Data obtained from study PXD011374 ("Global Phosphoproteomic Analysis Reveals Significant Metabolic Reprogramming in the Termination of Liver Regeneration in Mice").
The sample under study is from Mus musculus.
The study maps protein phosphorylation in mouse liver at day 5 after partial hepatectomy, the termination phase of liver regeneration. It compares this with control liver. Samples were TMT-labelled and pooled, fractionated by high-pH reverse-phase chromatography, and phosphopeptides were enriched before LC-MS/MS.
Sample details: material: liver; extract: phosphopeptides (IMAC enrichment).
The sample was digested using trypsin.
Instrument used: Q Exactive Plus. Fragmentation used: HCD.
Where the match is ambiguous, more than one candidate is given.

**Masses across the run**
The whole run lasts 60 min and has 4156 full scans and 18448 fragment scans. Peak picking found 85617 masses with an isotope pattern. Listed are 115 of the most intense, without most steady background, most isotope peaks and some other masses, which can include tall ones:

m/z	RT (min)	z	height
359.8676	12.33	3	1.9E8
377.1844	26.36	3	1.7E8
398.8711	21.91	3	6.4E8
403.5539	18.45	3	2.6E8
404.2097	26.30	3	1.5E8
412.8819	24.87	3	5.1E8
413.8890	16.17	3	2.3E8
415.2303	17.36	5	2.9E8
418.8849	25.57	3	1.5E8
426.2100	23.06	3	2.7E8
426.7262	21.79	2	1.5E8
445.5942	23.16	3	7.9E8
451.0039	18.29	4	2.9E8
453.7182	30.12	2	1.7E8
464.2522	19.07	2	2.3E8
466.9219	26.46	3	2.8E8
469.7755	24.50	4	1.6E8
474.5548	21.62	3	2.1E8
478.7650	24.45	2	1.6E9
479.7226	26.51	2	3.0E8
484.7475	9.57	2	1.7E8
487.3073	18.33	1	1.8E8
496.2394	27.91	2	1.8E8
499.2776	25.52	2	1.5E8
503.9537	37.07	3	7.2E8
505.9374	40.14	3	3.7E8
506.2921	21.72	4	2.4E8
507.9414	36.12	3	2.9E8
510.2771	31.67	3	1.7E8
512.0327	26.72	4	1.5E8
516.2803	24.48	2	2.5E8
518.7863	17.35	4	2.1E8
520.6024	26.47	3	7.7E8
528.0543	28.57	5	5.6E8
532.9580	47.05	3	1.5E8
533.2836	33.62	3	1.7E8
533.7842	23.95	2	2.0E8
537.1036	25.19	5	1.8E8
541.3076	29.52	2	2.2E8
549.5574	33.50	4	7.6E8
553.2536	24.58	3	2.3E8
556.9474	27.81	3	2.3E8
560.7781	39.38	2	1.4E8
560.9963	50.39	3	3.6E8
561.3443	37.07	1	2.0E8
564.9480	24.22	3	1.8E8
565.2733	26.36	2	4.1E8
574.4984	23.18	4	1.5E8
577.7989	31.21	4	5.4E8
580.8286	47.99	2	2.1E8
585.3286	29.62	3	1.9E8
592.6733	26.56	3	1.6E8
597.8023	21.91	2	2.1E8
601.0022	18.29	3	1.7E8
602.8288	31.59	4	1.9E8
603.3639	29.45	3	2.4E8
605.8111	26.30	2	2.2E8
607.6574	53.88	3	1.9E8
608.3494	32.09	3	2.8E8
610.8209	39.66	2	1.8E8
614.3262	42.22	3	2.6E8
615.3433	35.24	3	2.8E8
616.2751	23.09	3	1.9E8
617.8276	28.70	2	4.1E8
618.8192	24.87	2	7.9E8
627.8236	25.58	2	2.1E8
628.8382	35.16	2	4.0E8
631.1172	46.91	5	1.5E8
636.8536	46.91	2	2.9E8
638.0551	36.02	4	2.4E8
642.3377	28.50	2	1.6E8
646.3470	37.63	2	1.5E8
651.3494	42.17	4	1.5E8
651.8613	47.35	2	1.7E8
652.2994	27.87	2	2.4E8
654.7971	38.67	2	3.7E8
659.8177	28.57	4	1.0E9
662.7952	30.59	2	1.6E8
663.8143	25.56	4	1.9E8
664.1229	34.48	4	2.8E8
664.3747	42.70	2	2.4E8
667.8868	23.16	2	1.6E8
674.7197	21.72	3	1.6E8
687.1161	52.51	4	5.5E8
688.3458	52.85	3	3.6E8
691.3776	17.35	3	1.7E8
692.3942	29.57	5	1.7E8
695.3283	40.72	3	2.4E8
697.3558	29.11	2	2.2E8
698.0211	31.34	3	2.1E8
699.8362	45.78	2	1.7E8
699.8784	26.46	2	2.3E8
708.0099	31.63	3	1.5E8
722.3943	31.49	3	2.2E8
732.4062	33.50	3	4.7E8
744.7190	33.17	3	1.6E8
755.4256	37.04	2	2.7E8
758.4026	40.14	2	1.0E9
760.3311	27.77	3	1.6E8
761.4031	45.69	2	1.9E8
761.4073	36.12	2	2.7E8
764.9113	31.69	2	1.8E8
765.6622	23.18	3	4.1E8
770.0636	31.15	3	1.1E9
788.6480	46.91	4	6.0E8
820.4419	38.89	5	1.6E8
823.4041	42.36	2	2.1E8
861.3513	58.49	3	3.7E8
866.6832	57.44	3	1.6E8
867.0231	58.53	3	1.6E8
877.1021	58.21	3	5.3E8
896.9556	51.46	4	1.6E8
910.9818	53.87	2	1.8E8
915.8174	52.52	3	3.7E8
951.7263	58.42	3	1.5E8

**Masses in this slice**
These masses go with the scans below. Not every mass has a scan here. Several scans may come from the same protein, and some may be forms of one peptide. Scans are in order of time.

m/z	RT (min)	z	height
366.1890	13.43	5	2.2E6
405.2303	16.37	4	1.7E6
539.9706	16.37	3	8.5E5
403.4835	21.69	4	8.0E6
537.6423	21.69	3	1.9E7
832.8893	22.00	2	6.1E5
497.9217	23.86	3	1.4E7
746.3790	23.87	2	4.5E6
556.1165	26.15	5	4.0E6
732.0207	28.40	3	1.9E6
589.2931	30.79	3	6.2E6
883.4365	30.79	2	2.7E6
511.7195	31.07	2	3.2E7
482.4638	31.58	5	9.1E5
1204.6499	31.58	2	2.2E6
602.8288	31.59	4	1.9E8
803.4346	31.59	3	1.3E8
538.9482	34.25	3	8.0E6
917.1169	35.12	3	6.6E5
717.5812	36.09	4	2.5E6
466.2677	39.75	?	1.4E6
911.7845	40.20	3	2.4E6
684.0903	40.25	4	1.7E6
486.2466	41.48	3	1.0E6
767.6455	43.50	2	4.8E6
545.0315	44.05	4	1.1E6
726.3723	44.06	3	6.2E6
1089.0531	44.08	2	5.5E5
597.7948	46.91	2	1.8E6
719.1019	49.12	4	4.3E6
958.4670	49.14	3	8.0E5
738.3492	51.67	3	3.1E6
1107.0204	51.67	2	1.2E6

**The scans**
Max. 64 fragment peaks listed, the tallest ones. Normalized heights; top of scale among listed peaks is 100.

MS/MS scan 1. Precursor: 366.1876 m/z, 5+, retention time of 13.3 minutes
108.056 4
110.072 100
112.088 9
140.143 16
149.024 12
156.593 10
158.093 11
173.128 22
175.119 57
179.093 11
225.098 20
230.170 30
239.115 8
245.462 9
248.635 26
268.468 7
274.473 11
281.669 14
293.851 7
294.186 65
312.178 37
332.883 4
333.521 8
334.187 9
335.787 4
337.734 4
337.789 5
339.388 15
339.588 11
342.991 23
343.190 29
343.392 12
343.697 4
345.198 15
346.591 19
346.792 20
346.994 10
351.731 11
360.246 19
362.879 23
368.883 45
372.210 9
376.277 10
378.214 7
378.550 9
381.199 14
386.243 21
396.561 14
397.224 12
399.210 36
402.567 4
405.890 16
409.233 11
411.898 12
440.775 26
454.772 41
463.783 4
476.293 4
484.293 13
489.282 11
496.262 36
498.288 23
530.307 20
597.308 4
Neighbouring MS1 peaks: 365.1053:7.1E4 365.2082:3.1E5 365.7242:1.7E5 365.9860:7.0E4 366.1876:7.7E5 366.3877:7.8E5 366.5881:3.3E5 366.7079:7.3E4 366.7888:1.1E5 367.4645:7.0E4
Rank 1: (tmt)-DK(tmt)S(ph)HSHTPSHR
P(correct): 0.85
Could also be: (tmt)-DK(tmt)SHS(ph)HTPSHR (0.10)
The fragments leave the site open.
Identified fragments for the first candidate: [(110.072, "imm(H)"), (112.088, "imm(R-NH3)"), (156.593, "y2 2+"), (158.093, "y1-NH3"), (175.119, "y1"), (225.098, "HS internal"), (230.170, "tag ion"), (239.115, "HT internal"), (245.462, "y6 3+"), (248.635, "y4 2+"), (274.473, "y7 3+"), (312.178, "y2"), (345.198, "b1"), (346.591, "precursor-H3PO4 5+"), (346.792, "precursor-H3PO4 5+ isotope"), (346.994, "precursor-H3PO4 5+ 2nd isotope"), (351.731, "b2 2+"), (381.199, "y3-H2O"), (386.243, "b3-H3PO4 2+"), (399.210, "y3"), (454.772, "b4-H3PO4 2+"), (496.262, "y4"), (498.288, "b5-H3PO4 2+"), (597.308, "y5")]

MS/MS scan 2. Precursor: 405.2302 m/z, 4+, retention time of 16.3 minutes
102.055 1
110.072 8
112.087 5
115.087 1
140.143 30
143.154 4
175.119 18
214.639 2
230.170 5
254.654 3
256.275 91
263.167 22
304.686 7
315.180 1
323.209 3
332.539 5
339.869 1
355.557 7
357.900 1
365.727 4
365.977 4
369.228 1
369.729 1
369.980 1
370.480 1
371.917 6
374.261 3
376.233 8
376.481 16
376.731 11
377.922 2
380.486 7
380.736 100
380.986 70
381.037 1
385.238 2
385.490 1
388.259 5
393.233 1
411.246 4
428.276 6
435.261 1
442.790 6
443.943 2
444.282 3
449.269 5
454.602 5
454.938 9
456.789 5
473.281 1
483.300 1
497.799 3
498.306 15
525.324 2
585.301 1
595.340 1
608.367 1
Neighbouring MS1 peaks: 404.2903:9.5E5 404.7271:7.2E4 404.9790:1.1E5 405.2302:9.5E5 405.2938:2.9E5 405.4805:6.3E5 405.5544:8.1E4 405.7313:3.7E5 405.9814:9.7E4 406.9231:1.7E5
Rank 1: (tmt)-TK(tmt)SHT(ph)PPRR
P(correct): 0.99
Identified fragments: [(110.072, "imm(H)"), (112.087, "imm(R-NH3)"), (175.119, "y1"), (214.639, "y3 2+"), (230.170, "tag ion"), (254.654, "y4-NH3 2+"), (263.167, "y4 2+"), (304.686, "y5-H3PO4 2+"), (380.736, "precursor-H3PO4 4+"), (380.986, "precursor-H3PO4 4+ isotope"), (388.259, "b3 2+"), (411.246, "y3-NH3"), (428.276, "y3"), (456.789, "b4 2+"), (498.306, "b5-H3PO4 2+"), (525.324, "y4"), (608.367, "y5-H3PO4")]

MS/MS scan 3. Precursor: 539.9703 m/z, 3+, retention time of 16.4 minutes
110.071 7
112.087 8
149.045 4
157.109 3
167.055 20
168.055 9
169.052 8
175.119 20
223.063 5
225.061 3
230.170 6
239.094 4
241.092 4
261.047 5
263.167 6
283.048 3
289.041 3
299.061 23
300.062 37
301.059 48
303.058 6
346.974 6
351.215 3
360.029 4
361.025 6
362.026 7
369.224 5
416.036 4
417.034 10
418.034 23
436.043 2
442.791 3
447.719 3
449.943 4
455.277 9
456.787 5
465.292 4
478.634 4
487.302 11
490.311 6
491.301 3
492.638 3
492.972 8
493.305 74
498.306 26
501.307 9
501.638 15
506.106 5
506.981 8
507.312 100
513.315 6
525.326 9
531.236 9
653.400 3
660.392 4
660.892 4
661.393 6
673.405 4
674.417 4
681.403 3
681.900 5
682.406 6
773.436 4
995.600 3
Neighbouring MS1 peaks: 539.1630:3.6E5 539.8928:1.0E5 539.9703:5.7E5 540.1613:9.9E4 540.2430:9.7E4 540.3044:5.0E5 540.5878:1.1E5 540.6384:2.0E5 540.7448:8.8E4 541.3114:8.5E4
Same neutral mass as scan 2, at another charge and at about the same time. Recurring here: scan 2's b4 2+, y1, y4 and y4 2+.
Rank 1: (tmt)-TK(tmt)SHT(ph)PPRR
P(correct): 0.85
Could also be: something else (0.15)
Identified fragments: [(110.071, "imm(H)"), (112.087, "imm(R-NH3)"), (157.109, "y1-H2O"), (175.119, "y1"), (230.170, "tag ion"), (263.167, "y4 2+"), (351.215, "PPR internal"), (456.787, "b4 2+"), (498.306, "b5-H3PO4 2+"), (507.312, "precursor-H3PO4 3+"), (525.326, "y4"), (673.405, "b8-H3PO4 2+"), (995.600, "b5-H3PO4")]

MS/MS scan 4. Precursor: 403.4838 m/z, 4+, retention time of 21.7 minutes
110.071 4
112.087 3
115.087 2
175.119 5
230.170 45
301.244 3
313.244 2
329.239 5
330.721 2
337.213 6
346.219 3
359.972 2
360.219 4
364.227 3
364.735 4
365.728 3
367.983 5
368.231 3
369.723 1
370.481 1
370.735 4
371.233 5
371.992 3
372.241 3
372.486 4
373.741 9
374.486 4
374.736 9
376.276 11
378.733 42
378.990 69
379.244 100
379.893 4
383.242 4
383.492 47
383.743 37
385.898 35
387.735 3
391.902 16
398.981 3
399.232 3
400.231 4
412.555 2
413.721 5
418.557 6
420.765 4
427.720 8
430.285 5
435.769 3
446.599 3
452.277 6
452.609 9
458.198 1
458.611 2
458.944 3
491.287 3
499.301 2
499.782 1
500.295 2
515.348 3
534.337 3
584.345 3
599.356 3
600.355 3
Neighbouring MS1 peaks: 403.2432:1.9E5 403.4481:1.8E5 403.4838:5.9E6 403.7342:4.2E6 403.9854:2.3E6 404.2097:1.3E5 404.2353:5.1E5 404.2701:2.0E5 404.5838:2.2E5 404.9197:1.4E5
Rank 1: (tmt)-VTSRT(ph)PQRK(tmt)
P(correct): 0.99
Identified fragments: [(112.087, "imm(R-NH3)"), (230.170, "tag ion"), (301.244, "a1"), (329.239, "b1"), (330.721, "y3 2+"), (337.213, "b4 2+"), (370.735, "y4-NH3 2+"), (376.276, "y1"), (378.733, "b5-H3PO4 2+"), (378.990, "precursor-H3PO4 4+"), (379.244, "y4 2+"), (398.981, "precursor-H2O 4+"), (399.232, "precursor-H2O 4+ isotope"), (412.555, "b8 3+"), (420.765, "y5-H3PO4 2+"), (427.720, "b5 2+"), (430.285, "b2"), (491.287, "b7-H3PO4 2+"), (515.348, "y2-NH3")]

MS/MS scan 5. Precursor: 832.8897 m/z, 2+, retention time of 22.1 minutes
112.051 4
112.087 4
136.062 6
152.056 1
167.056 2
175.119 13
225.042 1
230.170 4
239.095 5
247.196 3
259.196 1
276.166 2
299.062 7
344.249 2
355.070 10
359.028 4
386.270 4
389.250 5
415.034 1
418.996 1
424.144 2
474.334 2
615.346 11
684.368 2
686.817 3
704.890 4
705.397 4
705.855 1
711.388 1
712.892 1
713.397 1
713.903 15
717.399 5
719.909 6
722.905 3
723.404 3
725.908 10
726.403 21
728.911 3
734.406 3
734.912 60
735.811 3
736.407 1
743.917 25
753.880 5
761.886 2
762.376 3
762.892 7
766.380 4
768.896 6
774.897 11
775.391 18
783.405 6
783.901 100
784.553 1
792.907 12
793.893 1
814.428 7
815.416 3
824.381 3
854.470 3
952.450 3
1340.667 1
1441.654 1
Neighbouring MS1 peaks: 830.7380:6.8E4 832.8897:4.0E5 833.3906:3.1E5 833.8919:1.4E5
Rank 1: (tmt)-RSSRS(ph)S(ph)PELTR
P(correct): 0.35
Could also be: (tmt)-RS(ph)SRSS(ph)PELTR (0.30); (tmt)-RSS(ph)RSS(ph)PELTR (0.25)
The fragments leave the site open.
Identified fragments for the first candidate: [(112.087, "imm(R-NH3)"), (175.119, "y1"), (230.170, "tag ion"), (276.166, "y2"), (386.270, "b1"), (389.250, "y3"), (615.346, "y5"), (684.368, "y6-H3PO4"), (783.901, "precursor-H3PO4 2+"), (824.381, "precursor-NH3 2+"), (952.450, "b6-H3PO4")]

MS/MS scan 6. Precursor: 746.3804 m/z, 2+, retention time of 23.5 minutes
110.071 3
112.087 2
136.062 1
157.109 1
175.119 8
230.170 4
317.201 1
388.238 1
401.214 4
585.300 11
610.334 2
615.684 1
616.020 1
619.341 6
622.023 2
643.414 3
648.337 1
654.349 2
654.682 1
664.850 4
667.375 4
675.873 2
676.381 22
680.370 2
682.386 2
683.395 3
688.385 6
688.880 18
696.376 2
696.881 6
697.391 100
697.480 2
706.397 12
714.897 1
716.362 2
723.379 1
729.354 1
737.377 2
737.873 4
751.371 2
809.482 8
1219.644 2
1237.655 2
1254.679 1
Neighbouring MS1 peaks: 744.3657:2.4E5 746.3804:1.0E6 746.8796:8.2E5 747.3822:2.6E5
Rank 1: (tmt)-SAVRPS(ph)PSPER
P(correct): 0.98
Identified fragments: [(112.087, "imm(R-NH3)"), (157.109, "y1-H2O"), (175.119, "y1"), (230.170, "tag ion"), (317.201, "b1"), (388.238, "b2"), (401.214, "y3"), (585.300, "y5"), (610.334, "b10-H3PO4 2+"), (643.414, "b4"), (697.391, "precursor-H3PO4 2+"), (737.377, "precursor-H2O 2+"), (737.873, "precursor-NH3 2+"), (751.371, "y7-H3PO4"), (809.482, "b6-H3PO4")]

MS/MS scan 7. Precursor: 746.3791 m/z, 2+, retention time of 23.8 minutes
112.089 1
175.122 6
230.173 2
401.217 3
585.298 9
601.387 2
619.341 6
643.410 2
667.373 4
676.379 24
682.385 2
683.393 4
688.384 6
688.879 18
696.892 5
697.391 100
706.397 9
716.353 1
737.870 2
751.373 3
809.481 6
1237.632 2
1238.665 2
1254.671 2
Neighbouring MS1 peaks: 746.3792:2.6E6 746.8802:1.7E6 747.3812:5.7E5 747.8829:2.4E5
Same precursor as scan 6 and at about the same time. Recurring here: scan 6's b4, y1, y3 and y5.
Rank 1: (tmt)-SAVRPS(ph)PSPER
P(correct): 0.90
Identified fragments: [(175.122, "y1"), (401.217, "y3"), (585.298, "y5"), (643.410, "b4"), (697.391, "precursor-H3PO4 2+"), (737.870, "precursor-NH3 2+"), (751.373, "y7-H3PO4"), (809.481, "b6-H3PO4")]

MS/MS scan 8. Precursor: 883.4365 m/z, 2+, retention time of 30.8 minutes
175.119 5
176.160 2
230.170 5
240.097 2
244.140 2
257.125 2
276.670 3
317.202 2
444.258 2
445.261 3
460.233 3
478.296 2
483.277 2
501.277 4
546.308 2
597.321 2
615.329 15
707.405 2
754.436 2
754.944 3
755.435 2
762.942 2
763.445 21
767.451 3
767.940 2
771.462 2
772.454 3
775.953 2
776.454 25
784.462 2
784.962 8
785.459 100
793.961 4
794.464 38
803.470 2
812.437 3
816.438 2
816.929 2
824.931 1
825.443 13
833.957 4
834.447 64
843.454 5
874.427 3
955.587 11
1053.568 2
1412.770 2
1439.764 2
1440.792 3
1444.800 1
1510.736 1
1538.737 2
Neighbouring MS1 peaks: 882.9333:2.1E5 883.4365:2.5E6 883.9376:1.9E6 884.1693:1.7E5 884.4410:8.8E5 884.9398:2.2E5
Rank 1: (tmt)-SQTS(ph)PK(tmt)GSLS(ph)R
P(correct): 0.85
Could also be: (tmt)-SQTS(ph)PK(tmt)GS(ph)LSR (0.10)
The fragments leave the site open.
Identified fragments for the first candidate: [(175.119, "y1"), (230.170, "tag ion"), (244.140, "y2-H3PO4"), (317.202, "b1"), (444.258, "y4-H3PO4"), (445.261, "b2"), (478.296, "y7-H3PO4 2+"), (501.277, "y5-H3PO4"), (546.308, "b3"), (615.329, "b4-H3PO4"), (834.447, "precursor-H3PO4 2+"), (874.427, "precursor-H2O 2+"), (955.587, "y7-H3PO4"), (1053.568, "y7")]

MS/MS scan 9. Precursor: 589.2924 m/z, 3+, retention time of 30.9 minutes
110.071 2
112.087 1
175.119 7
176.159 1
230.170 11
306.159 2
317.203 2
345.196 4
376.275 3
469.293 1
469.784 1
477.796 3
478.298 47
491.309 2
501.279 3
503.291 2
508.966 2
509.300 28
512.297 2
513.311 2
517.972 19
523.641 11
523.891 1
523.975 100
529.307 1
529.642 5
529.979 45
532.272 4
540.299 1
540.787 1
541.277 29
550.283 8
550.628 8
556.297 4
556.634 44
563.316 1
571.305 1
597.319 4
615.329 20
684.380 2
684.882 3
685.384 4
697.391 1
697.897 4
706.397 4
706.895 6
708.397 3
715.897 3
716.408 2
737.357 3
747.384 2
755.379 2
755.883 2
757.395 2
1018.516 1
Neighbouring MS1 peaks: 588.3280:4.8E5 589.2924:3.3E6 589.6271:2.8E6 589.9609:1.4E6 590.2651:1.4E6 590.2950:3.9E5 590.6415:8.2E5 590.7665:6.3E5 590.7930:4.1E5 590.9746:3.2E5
Rank 1: (tmt)-SQTS(ph)PK(tmt)GSLS(ph)R
P(correct): 0.40
Could also be: (tmt)-SQTS(ph)PK(tmt)GS(ph)LSR (0.30); (tmt)-SQT(ph)SPK(tmt)GSLS(ph)R (0.05); (tmt)-SQT(ph)SPK(tmt)GS(ph)LSR (0.05); something else (0.20)
The fragments leave the site open.
Identified fragments for the first candidate: [(112.087, "imm(R-NH3)"), (175.119, "y1"), (230.170, "tag ion"), (317.203, "b1"), (478.298, "y7-H3PO4 2+"), (501.279, "y5-H3PO4"), (556.634, "precursor-H3PO4 3+"), (615.329, "b4-H3PO4"), (747.384, "b10-H3PO4 2+")]

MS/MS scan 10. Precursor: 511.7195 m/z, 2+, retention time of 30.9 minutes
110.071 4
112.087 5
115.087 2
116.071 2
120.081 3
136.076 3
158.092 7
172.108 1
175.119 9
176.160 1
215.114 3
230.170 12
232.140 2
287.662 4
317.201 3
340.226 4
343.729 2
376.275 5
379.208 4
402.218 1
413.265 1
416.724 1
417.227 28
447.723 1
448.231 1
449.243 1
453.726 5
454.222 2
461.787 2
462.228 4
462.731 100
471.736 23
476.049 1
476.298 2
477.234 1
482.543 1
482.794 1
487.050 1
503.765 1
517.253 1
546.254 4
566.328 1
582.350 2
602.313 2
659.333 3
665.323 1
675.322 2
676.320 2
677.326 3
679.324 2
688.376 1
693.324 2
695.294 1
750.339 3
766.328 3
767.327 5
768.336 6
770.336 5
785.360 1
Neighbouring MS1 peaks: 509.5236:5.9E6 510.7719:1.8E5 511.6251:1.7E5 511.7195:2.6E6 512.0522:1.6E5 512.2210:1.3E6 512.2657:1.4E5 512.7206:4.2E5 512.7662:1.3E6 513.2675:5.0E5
Rank 1: not identified

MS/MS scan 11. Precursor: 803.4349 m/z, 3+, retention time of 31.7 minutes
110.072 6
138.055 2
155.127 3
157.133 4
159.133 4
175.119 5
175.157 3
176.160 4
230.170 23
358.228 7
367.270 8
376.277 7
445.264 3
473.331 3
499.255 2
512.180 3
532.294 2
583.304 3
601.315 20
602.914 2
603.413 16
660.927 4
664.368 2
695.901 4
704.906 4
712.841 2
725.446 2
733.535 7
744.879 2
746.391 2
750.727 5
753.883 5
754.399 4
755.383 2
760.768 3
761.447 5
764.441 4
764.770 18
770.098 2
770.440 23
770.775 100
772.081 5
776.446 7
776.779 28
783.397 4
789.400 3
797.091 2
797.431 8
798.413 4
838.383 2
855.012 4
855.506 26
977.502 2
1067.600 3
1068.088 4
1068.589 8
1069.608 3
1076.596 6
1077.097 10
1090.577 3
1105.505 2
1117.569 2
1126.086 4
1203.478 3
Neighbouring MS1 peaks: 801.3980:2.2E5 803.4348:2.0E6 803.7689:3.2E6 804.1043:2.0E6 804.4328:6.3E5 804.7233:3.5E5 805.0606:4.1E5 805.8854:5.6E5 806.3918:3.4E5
Rank 1: (tmt)-QSSS(ph)PYEDK(tmt)DK(tmt)K(tmt)
P(correct): 0.98
Identified fragments: [(230.170, "tag ion"), (358.228, "b1"), (367.270, "y2 2+"), (376.277, "y1"), (445.264, "b2"), (532.294, "b3"), (601.315, "b4-H3PO4"), (603.413, "y4 2+"), (660.927, "y5 2+"), (725.446, "y6 2+"), (733.535, "y2"), (770.775, "precursor-H3PO4 3+"), (789.400, "b10-H3PO4 2+"), (797.431, "precursor-H2O 3+"), (838.383, "b10 2+"), (855.506, "y8 2+"), (1105.505, "b8-H3PO4"), (1203.478, "b8")]

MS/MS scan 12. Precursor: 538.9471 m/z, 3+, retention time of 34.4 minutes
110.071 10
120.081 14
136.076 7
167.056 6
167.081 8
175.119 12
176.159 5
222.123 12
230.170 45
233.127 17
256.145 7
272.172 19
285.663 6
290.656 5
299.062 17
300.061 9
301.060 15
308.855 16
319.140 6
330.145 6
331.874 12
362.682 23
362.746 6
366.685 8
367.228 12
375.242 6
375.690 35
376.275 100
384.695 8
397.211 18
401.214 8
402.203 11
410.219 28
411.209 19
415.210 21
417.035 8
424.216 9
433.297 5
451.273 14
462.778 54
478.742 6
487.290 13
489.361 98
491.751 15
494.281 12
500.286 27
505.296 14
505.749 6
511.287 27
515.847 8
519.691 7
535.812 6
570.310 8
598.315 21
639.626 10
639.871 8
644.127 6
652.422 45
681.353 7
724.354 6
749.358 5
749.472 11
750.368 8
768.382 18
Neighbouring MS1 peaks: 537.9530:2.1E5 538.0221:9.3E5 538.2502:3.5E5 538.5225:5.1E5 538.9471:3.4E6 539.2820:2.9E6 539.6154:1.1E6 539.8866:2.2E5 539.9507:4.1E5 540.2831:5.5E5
Rank 1: (tmt)-HSGSTS(ph)PYLK(tmt)
P(correct): 0.70
Could also be: (tmt)-HSGST(ph)SPYLK(tmt) (0.15); (tmt)-HSGS(ph)TSPYLK(tmt) (0.10)
The fragments leave the site open.
Identified fragments for the first candidate: [(110.071, "imm(H)"), (136.076, "imm(Y)"), (230.170, "tag ion"), (256.145, "b3 2+"), (290.656, "b4-H2O 2+"), (367.228, "b1"), (375.242, "y4 2+"), (376.275, "y1"), (384.695, "b6-H3PO4 2+"), (489.361, "y2"), (511.287, "b3"), (598.315, "b4"), (652.422, "y3"), (681.353, "b5-H2O"), (749.472, "y4"), (768.382, "b6-H3PO4")]

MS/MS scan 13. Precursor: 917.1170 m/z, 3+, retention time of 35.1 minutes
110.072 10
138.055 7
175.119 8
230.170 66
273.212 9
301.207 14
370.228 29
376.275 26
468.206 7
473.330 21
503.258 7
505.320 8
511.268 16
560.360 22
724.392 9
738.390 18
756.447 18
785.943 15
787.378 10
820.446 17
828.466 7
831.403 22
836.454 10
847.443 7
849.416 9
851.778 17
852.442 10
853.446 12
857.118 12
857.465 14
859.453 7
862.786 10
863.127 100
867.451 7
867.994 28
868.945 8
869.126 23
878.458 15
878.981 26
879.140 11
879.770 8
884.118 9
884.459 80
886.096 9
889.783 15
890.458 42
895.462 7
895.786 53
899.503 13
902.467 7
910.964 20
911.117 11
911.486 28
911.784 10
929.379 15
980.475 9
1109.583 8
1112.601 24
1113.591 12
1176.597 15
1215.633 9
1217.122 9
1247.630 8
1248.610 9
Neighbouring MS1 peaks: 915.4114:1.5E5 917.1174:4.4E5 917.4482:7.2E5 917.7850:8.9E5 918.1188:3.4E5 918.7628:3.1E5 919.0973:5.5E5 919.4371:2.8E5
Rank 1: (tmt)-AS(ph)GTTSN(deam)GETK(tmt)PVC(cam)PAM(ox)EK(tmt)
P(correct): 0.80
Could also be: something else (0.20)
Identified fragments: [(230.170, "tag ion"), (273.212, "a1"), (301.207, "b1"), (370.228, "b2-H3PO4"), (376.275, "y1"), (468.206, "b2"), (505.320, "y2"), (738.390, "b11-H3PO4 2+"), (756.447, "y5-CH4SO"), (787.378, "b11 2+"), (820.446, "y5"), (831.403, "b7-H3PO4"), (836.454, "b13-H3PO4 2+"), (884.459, "precursor-H3PO4 3+"), (895.786, "precursor-CH4SO 3+"), (902.467, "y12-NH3 2+"), (911.117, "precursor-H2O 3+"), (929.379, "b7"), (980.475, "y6"), (1112.601, "y8-CH4SO"), (1176.597, "y8")]

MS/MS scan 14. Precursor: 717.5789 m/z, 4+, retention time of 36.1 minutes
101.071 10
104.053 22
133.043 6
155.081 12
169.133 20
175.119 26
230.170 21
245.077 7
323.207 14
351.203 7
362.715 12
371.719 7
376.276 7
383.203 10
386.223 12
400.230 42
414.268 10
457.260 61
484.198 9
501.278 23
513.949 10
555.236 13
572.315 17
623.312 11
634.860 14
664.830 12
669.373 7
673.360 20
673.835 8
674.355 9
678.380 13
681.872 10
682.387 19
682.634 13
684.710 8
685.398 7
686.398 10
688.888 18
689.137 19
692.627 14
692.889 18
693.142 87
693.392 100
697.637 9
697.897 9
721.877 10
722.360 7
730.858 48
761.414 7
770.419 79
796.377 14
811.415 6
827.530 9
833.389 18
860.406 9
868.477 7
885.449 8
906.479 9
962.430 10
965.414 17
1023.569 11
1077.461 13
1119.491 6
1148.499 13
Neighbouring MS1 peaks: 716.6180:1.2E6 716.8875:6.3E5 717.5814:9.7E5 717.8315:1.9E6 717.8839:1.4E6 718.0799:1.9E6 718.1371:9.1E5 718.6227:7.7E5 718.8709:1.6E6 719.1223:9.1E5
Rank 1: (tmt)-SGT(ph)PPRPGSVTNMQADEC(cam)TATPQR
P(correct): 0.55
Could also be: (tmt)-S(ph)GTPPRPGSVTNMQADEC(cam)TATPQR (0.40)
The fragments leave the site open.
Identified fragments for the first candidate: [(101.071, "imm(Q)"), (104.053, "imm(M)"), (133.043, "imm(C(cam))"), (175.119, "y1"), (230.170, "tag ion"), (383.203, "y3-NH3"), (400.230, "y3"), (457.260, "b3-H3PO4"), (501.278, "y4"), (555.236, "b3"), (572.315, "y5"), (623.312, "b10 2+"), (664.830, "b11-H2O 2+"), (673.360, "y6"), (673.835, "b11 2+"), (681.872, "b12-H3PO4 2+"), (730.858, "b12 2+"), (796.377, "b13 2+"), (811.415, "b14-H3PO4 2+"), (833.389, "y7"), (860.406, "b14 2+"), (962.430, "y8"), (1077.461, "y9"), (1148.499, "y10")]

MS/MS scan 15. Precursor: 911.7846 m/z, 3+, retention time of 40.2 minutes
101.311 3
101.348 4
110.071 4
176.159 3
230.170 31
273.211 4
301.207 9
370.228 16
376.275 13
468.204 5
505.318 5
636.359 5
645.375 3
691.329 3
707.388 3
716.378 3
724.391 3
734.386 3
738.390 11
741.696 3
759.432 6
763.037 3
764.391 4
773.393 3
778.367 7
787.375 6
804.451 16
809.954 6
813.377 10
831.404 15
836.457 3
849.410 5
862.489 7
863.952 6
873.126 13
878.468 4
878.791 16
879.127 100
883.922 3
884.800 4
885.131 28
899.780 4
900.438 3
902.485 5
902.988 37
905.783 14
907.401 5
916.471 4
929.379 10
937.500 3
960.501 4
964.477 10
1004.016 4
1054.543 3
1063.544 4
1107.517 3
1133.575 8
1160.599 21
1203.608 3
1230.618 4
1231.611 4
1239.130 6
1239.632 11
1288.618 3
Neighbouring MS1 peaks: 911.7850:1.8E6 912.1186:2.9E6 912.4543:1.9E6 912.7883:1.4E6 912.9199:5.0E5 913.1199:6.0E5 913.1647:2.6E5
Rank 1: (tmt)-AS(ph)GTTSN(deam)GETK(tmt)PVC(cam)PAMEK(tmt)
P(correct): 0.90
Identified fragments: [(230.170, "tag ion"), (273.211, "a1"), (301.207, "b1"), (370.228, "b2-H3PO4"), (376.275, "y1"), (468.204, "b2"), (505.318, "y2"), (636.359, "y3"), (645.375, "GETK(tmt) internal"), (707.388, "y4"), (716.378, "b6-H3PO4"), (738.390, "b11-H3PO4 2+"), (759.432, "y9 2+"), (778.367, "b11-H2O 2+"), (787.375, "b11 2+"), (804.451, "y5"), (809.954, "y10 2+"), (831.404, "b7-H3PO4"), (836.457, "b13-H3PO4 2+"), (879.127, "precursor-H3PO4 3+"), (902.988, "y12 2+"), (905.783, "precursor-H2O 3+"), (916.471, "b14-H3PO4 2+"), (929.379, "b7"), (960.501, "y13 2+"), (964.477, "y6"), (1004.016, "y14 2+"), (1054.543, "y15 2+"), (1063.544, "y7"), (1133.575, "y17 2+"), (1160.599, "y8")]

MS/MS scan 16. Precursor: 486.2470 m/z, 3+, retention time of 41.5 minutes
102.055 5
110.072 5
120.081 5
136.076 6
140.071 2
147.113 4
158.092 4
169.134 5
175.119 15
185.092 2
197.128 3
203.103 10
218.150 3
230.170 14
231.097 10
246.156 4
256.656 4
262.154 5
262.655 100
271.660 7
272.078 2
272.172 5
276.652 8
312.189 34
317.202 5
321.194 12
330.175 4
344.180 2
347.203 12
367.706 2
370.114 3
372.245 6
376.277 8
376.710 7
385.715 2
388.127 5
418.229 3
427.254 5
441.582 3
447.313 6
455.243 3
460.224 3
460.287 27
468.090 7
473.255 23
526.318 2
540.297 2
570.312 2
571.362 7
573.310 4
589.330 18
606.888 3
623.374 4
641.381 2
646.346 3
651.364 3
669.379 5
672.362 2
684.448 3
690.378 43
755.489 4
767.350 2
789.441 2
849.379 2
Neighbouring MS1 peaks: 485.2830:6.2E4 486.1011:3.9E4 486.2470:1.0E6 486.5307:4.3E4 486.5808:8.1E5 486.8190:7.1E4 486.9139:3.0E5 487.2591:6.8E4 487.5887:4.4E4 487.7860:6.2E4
Rank 1: (tmt)-SSS(ph)PVTELTAR
P(correct): 0.75
Could also be: (tmt)-SS(ph)SPVTELTAR (0.20)
The fragments leave the site open.
Identified fragments for the first candidate: [(102.055, "imm(E)"), (158.092, "y1-NH3"), (175.119, "y1"), (230.170, "tag ion"), (246.156, "y2"), (317.202, "b1"), (330.175, "y3-NH3"), (344.180, "TEL internal"), (347.203, "y3"), (460.287, "y4"), (473.255, "b3-H3PO4"), (570.312, "b4-H3PO4"), (589.330, "y5"), (669.379, "b5-H3PO4"), (672.362, "y6-H2O"), (690.378, "y6"), (767.350, "b5"), (789.441, "y7")]

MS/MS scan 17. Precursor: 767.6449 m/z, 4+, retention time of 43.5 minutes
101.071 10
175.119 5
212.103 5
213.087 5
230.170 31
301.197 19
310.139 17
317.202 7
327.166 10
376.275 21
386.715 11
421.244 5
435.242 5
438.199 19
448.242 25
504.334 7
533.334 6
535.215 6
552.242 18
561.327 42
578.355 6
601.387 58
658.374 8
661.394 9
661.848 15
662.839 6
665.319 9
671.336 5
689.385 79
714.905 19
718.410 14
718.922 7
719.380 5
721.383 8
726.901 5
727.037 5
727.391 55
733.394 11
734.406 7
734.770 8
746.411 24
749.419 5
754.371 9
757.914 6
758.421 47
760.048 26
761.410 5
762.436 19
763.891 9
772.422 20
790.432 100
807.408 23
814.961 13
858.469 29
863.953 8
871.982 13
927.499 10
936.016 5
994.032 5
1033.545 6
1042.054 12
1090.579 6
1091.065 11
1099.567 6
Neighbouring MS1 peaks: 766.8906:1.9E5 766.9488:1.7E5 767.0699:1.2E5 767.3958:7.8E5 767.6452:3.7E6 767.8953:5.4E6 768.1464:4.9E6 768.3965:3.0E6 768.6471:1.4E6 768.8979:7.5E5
Rank 1: (tmt)-SMLQTPPDQNLSGSK(tmt)S(ph)PC(cam)PQK(tmt)
P(correct): 0.90
Could also be: (tmt)-SMLQTPPDQNLSGS(ph)K(tmt)SPC(cam)PQK(tmt) (0.05)
The fragments leave the site open.
Identified fragments for the first candidate: [(101.071, "imm(Q)"), (213.087, "PD internal"), (230.170, "tag ion"), (301.197, "y3 2+"), (310.139, "PPD internal"), (317.202, "b1"), (327.166, "QTP internal"), (376.275, "y1"), (438.199, "PPDQ internal"), (448.242, "b2"), (504.334, "y2"), (533.334, "a3"), (552.242, "PPDQN internal"), (561.327, "b3"), (601.387, "y3"), (661.394, "a4"), (689.385, "b4"), (714.905, "y9-H3PO4 2+"), (758.421, "y10-H3PO4 2+"), (760.048, "y16 3+"), (761.410, "y4"), (762.436, "a5"), (763.891, "y9 2+"), (772.422, "b5-H2O"), (790.432, "b5"), (807.408, "y10 2+"), (814.961, "y11-H3PO4 2+"), (858.469, "y5"), (863.953, "y11 2+"), (871.982, "y12-H3PO4 2+"), (927.499, "y6-H3PO4"), (936.016, "y13-H3PO4 2+"), (1042.054, "y15-H3PO4 2+"), (1090.579, "y16-H3PO4 2+"), (1099.567, "b8")]

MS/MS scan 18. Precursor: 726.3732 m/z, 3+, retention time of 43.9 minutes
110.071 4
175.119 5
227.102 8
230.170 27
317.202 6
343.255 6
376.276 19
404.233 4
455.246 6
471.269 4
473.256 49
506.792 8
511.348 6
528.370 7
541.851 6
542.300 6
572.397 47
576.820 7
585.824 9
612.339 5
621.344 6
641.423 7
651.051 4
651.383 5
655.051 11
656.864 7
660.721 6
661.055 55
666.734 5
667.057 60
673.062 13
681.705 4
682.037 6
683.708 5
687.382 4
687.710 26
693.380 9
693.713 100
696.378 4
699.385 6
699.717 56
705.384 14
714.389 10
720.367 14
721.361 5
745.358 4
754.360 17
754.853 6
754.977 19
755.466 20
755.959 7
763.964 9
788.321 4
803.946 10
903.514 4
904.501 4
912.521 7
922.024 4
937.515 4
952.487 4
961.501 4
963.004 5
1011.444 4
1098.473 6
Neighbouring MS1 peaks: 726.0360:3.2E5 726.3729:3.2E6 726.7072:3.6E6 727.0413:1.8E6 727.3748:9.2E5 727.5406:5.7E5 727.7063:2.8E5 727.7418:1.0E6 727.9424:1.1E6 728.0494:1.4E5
Rank 1: (tmt)-SSS(ph)PVTELTARS(ph)PVK(tmt)
P(correct): 0.90
Could also be: (tmt)-SSSPVT(ph)ELTARS(ph)PVK(tmt) (0.05)
The fragments leave the site open.
Identified fragments for the first candidate: [(230.170, "tag ion"), (317.202, "b1"), (376.276, "y1"), (404.233, "b2"), (473.256, "b3-H3PO4"), (541.851, "y8-H3PO4 2+"), (572.397, "y3"), (641.423, "y4-H3PO4"), (693.713, "precursor-H3PO4 3+"), (720.367, "precursor-H2O 3+"), (803.946, "y12 2+")]

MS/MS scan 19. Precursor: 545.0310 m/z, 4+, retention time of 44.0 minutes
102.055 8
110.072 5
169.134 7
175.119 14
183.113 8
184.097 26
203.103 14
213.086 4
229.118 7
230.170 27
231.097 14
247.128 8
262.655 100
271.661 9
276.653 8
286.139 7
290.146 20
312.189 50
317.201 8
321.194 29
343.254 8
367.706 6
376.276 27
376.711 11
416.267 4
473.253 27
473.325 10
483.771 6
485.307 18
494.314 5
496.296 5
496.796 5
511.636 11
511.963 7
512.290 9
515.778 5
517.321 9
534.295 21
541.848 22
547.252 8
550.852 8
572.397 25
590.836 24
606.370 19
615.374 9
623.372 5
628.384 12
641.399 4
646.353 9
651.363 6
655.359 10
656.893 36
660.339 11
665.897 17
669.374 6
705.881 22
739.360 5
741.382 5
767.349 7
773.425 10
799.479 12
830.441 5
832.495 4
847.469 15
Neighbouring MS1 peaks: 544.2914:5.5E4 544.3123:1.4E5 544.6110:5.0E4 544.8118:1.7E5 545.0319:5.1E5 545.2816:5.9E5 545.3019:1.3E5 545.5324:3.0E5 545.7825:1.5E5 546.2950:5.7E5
Same neutral mass as scan 18, in a different charge state and at about the same time. Recurring here: scan 18's b1, y1 and y3.
Rank 1: (tmt)-SSS(ph)PVTELTARS(ph)PVK(tmt)
P(correct): 0.75
Could also be: (tmt)-SS(ph)SPVTELTARS(ph)PVK(tmt) (0.20)
The fragments leave the site open.
Identified fragments for the first candidate: [(102.055, "imm(E)"), (230.170, "tag ion"), (317.201, "b1"), (376.276, "y1"), (473.253, "b3-H3PO4"), (483.771, "y6 2+"), (485.307, "y7-H3PO4 2+"), (534.295, "y7 2+"), (541.848, "y8-H3PO4 2+"), (572.397, "y3"), (590.836, "y8 2+"), (606.370, "y9-H3PO4 2+"), (646.353, "y9-H2O 2+"), (655.359, "y9 2+"), (656.893, "y10-H3PO4 2+"), (669.374, "b5-H3PO4"), (705.881, "y10 2+"), (739.360, "a5"), (767.349, "b5")]

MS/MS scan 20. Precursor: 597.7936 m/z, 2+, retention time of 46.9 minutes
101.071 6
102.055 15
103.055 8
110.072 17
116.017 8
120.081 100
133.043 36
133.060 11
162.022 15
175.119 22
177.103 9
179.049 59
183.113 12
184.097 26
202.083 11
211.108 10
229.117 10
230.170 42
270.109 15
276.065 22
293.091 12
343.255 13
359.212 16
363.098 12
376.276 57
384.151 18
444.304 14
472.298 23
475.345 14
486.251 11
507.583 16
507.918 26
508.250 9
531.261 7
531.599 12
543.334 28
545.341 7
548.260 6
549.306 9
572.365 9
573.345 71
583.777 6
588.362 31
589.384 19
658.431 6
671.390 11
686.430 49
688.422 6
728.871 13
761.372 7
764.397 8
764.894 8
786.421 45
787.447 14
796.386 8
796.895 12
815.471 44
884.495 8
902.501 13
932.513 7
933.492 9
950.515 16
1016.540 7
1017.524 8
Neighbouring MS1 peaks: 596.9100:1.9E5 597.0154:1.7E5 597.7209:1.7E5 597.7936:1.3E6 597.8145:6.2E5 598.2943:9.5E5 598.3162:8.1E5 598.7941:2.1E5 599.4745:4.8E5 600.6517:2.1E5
Rank 1: (tmt)-LTELESNC(cam)
P(correct): 0.90
Identified fragments: [(102.055, "imm(E)"), (133.043, "imm(C(cam))"), (179.049, "y1"), (230.170, "tag ion"), (276.065, "y2-NH3"), (293.091, "y2"), (343.255, "b1"), (363.098, "y3-NH3"), (444.304, "b2"), (573.345, "b3"), (658.431, "a4"), (686.430, "b4"), (815.471, "b5"), (884.495, "b6-H2O"), (902.501, "b6"), (1016.540, "b7")]

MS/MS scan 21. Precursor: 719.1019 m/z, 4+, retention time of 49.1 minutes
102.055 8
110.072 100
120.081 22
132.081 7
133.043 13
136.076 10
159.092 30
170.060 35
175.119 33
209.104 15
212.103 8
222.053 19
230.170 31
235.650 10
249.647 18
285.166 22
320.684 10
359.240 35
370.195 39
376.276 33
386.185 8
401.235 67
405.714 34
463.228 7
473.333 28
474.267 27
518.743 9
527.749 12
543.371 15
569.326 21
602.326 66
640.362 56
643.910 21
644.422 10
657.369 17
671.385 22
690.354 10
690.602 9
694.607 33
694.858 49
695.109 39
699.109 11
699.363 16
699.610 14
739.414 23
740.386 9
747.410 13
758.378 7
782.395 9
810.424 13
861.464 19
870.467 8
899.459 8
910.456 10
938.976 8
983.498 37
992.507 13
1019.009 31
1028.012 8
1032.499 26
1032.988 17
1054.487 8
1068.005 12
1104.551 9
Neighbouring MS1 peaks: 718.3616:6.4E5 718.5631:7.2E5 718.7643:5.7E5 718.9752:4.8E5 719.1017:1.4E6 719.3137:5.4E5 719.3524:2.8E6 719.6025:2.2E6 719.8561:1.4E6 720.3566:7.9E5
Rank 1: (tmt)-GNPAAVC(cam)LLERT(ph)LDEDAHQDIAR
P(correct): 0.99
Identified fragments: [(102.055, "imm(E)"), (110.072, "imm(H)"), (133.043, "imm(C(cam))"), (175.119, "y1"), (209.104, "AH internal"), (212.103, "NP internal"), (230.170, "tag ion"), (359.240, "y3"), (370.195, "y6 2+"), (401.235, "b2"), (405.714, "y7 2+"), (463.228, "y8 2+"), (474.267, "y4"), (518.743, "y9-H2O 2+"), (527.749, "y9 2+"), (569.326, "b4"), (602.326, "y5"), (640.362, "b5"), (694.607, "precursor-H3PO4 4+"), (694.858, "precursor-H3PO4 4+ isotope"), (695.109, "precursor-H3PO4 4+ 2nd isotope"), (747.410, "b12-H3PO4 2+"), (810.424, "y7"), (861.464, "b14-H3PO4 2+"), (899.459, "b7"), (910.456, "b14 2+"), (938.976, "y16-H3PO4 2+"), (983.498, "b16-H3PO4 2+"), (1019.009, "b17-H3PO4 2+"), (1054.487, "y9"), (1068.005, "b17 2+")]

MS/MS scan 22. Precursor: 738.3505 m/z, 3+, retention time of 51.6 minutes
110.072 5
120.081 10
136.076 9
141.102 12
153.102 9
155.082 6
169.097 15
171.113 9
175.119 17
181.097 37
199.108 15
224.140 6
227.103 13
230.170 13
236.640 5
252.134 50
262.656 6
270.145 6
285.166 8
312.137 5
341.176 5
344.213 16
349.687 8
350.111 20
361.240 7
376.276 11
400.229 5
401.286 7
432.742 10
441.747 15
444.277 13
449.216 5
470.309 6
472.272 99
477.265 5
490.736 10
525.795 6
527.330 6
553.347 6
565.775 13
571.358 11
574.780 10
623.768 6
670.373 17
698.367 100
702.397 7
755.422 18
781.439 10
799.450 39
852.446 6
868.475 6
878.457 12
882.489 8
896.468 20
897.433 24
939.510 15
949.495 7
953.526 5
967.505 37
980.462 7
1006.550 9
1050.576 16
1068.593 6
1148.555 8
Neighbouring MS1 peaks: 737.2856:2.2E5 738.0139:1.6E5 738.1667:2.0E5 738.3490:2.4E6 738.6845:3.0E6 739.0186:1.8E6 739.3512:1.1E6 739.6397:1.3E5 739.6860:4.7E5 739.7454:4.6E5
Rank 1: (tmt)-NQPEPTAPAT(ph)PMTS(ph)LLR
P(correct): 0.95
Identified fragments: [(141.102, "AP-CO internal"), (169.097, "AP internal"), (171.113, "PT-CO internal"), (175.119, "y1"), (181.097, "PT-H2O internal"), (199.108, "PT internal"), (227.103, "PE internal"), (230.170, "tag ion"), (252.134, "PTA-H2O internal"), (270.145, "PTA internal"), (344.213, "b1"), (350.111, "PAT(ph) internal"), (400.229, "y7-H3PO4 2+"), (401.286, "y3"), (444.277, "a2"), (449.216, "y7 2+"), (470.309, "y4-H3PO4"), (472.272, "b2"), (490.736, "y8-H3PO4 2+"), (571.358, "y5-H3PO4"), (574.780, "y10-H3PO4 2+"), (623.768, "y10 2+"), (670.373, "a4"), (698.367, "b4"), (702.397, "y6-H3PO4"), (799.450, "y7-H3PO4"), (868.475, "a6"), (878.457, "b6-H2O"), (896.468, "b6"), (897.433, "y7"), (939.510, "a7"), (949.495, "b7-H2O"), (967.505, "b7"), (980.462, "y8-H3PO4"), (1148.555, "y10-H3PO4")]

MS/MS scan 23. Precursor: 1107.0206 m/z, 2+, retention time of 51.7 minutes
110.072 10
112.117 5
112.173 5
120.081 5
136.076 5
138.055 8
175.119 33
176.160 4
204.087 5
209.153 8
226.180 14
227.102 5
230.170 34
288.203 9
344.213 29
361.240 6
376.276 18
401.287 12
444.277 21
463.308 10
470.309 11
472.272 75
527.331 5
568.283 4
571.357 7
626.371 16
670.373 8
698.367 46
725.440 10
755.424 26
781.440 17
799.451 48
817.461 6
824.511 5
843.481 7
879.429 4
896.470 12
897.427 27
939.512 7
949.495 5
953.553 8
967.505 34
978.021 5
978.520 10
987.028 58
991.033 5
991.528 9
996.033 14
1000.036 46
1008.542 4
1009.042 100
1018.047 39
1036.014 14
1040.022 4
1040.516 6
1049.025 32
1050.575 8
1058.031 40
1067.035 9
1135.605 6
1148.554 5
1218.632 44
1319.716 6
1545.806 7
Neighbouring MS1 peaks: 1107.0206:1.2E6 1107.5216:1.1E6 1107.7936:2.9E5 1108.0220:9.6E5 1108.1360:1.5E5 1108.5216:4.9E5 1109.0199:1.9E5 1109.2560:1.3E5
The same neutral mass as scan 22, at another charge and at about the same time. The peaks in common include scan 22's b1, b2, b4, b6, b7, y1, y3 and y7.
Rank 1: (tmt)-NQPEPTAPAT(ph)PMTS(ph)LLR
P(correct): 0.98
Identified fragments: [(175.119, "y1"), (227.102, "PE internal"), (230.170, "tag ion"), (288.203, "y2"), (344.213, "b1"), (401.287, "y3"), (444.277, "a2"), (470.309, "y4-H3PO4"), (472.272, "b2"), (568.283, "y4"), (571.357, "y5-H3PO4"), (670.373, "a4"), (698.367, "b4"), (799.451, "y7-H3PO4"), (896.470, "b6"), (897.427, "y7"), (939.512, "a7"), (949.495, "b7-H2O"), (967.505, "b7"), (1058.031, "precursor-H3PO4 2+"), (1135.605, "b9"), (1148.554, "y10-H3PO4"), (1218.632, "b10-H3PO4")]

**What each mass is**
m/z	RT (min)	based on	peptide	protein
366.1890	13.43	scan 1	(tmt)-DK(tmt)S(ph)HSHTPSHR (site uncertain)	Srrm2
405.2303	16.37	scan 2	(tmt)-TK(tmt)SHT(ph)PPRR	Srrm2
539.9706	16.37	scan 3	(tmt)-TK(tmt)SHT(ph)PPRR	Srrm2
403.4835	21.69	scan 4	(tmt)-VTSRT(ph)PQRK(tmt)	Srrm2
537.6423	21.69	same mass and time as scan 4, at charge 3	(tmt)-VTSRT(ph)PQRK(tmt)	Srrm2
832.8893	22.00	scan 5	(tmt)-RSSRS(ph)S(ph)PELTR (site uncertain)	Srrm2
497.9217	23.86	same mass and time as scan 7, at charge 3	(tmt)-SAVRPS(ph)PSPER	Srrm2
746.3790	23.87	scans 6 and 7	(tmt)-SAVRPS(ph)PSPER	Srrm2
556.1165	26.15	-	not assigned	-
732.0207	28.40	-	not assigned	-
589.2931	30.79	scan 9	(tmt)-SQTS(ph)PK(tmt)GSLS(ph)R (site uncertain)	Srrm2
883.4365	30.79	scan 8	(tmt)-SQTS(ph)PK(tmt)GSLS(ph)R (site uncertain)	Srrm2
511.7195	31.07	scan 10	not assigned	-
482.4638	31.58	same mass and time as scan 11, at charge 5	(tmt)-QSSS(ph)PYEDK(tmt)DK(tmt)K(tmt)	Srrm2
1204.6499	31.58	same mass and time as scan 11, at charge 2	(tmt)-QSSS(ph)PYEDK(tmt)DK(tmt)K(tmt)	Srrm2
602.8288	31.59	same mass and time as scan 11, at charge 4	(tmt)-QSSS(ph)PYEDK(tmt)DK(tmt)K(tmt)	Srrm2
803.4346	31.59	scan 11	(tmt)-QSSS(ph)PYEDK(tmt)DK(tmt)K(tmt)	Srrm2
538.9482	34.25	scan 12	(tmt)-HSGSTS(ph)PYLK(tmt) (site uncertain)	Srrm2
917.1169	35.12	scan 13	(tmt)-AS(ph)GTTSN(deam)GETK(tmt)PVC(cam)PAM(ox)EK(tmt) (uncertain)	Slc6a13, if the peptide is right
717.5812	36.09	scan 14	(tmt)-SGT(ph)PPRPGSVTNMQADEC(cam)TATPQR (site uncertain)	Srrm2
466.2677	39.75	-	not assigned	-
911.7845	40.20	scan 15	(tmt)-AS(ph)GTTSN(deam)GETK(tmt)PVC(cam)PAMEK(tmt)	Slc6a13
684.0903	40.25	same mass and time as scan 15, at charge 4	(tmt)-AS(ph)GTTSN(deam)GETK(tmt)PVC(cam)PAMEK(tmt)	Slc6a13
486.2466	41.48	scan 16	(tmt)-SSS(ph)PVTELTAR (site uncertain)	Srrm2
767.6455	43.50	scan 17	(tmt)-SMLQTPPDQNLSGSK(tmt)S(ph)PC(cam)PQK(tmt) (site uncertain)	Srrm2
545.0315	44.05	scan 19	(tmt)-SSS(ph)PVTELTARS(ph)PVK(tmt) (site uncertain)	Srrm2
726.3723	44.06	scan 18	(tmt)-SSS(ph)PVTELTARS(ph)PVK(tmt) (site uncertain)	Srrm2
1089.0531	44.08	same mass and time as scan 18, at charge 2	(tmt)-SSS(ph)PVTELTARS(ph)PVK(tmt) (site uncertain)	Srrm2
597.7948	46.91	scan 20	(tmt)-LTELESNC(cam)	Slc6a13
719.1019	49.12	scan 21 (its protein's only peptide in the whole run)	(tmt)-GNPAAVC(cam)LLERT(ph)LDEDAHQDIAR	Pbld2 (rests on one peptide)
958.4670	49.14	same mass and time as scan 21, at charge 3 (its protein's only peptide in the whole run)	(tmt)-GNPAAVC(cam)LLERT(ph)LDEDAHQDIAR	Pbld2 (rests on one peptide)
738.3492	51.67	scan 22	(tmt)-NQPEPTAPAT(ph)PMTS(ph)LLR	Slc6a13
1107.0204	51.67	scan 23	(tmt)-NQPEPTAPAT(ph)PMTS(ph)LLR	Slc6a13

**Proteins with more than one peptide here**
- Scans 1, 2, 3, 4, 5, 6, 7, 8, 9, 11, 12, 14, 16, 17, 18 and 19: 12 peptides of Serine/arginine repetitive matrix protein 2 (Srrm2, Q8BTI8). These scans cover residues 330-341, 344-354, 468-478, 821-844, 915-923, 959-989, 1055-1080 and 1636-1655 of its 2703 residues.
- Scans 15, 20, 22 and 23: 3 peptides of Sodium- and chloride-dependent GABA transporter 2 (Slc6a13, P31649). These scans cover residues 5-23 and 578-602 of its 602 residues. Scan 13 may belong here too.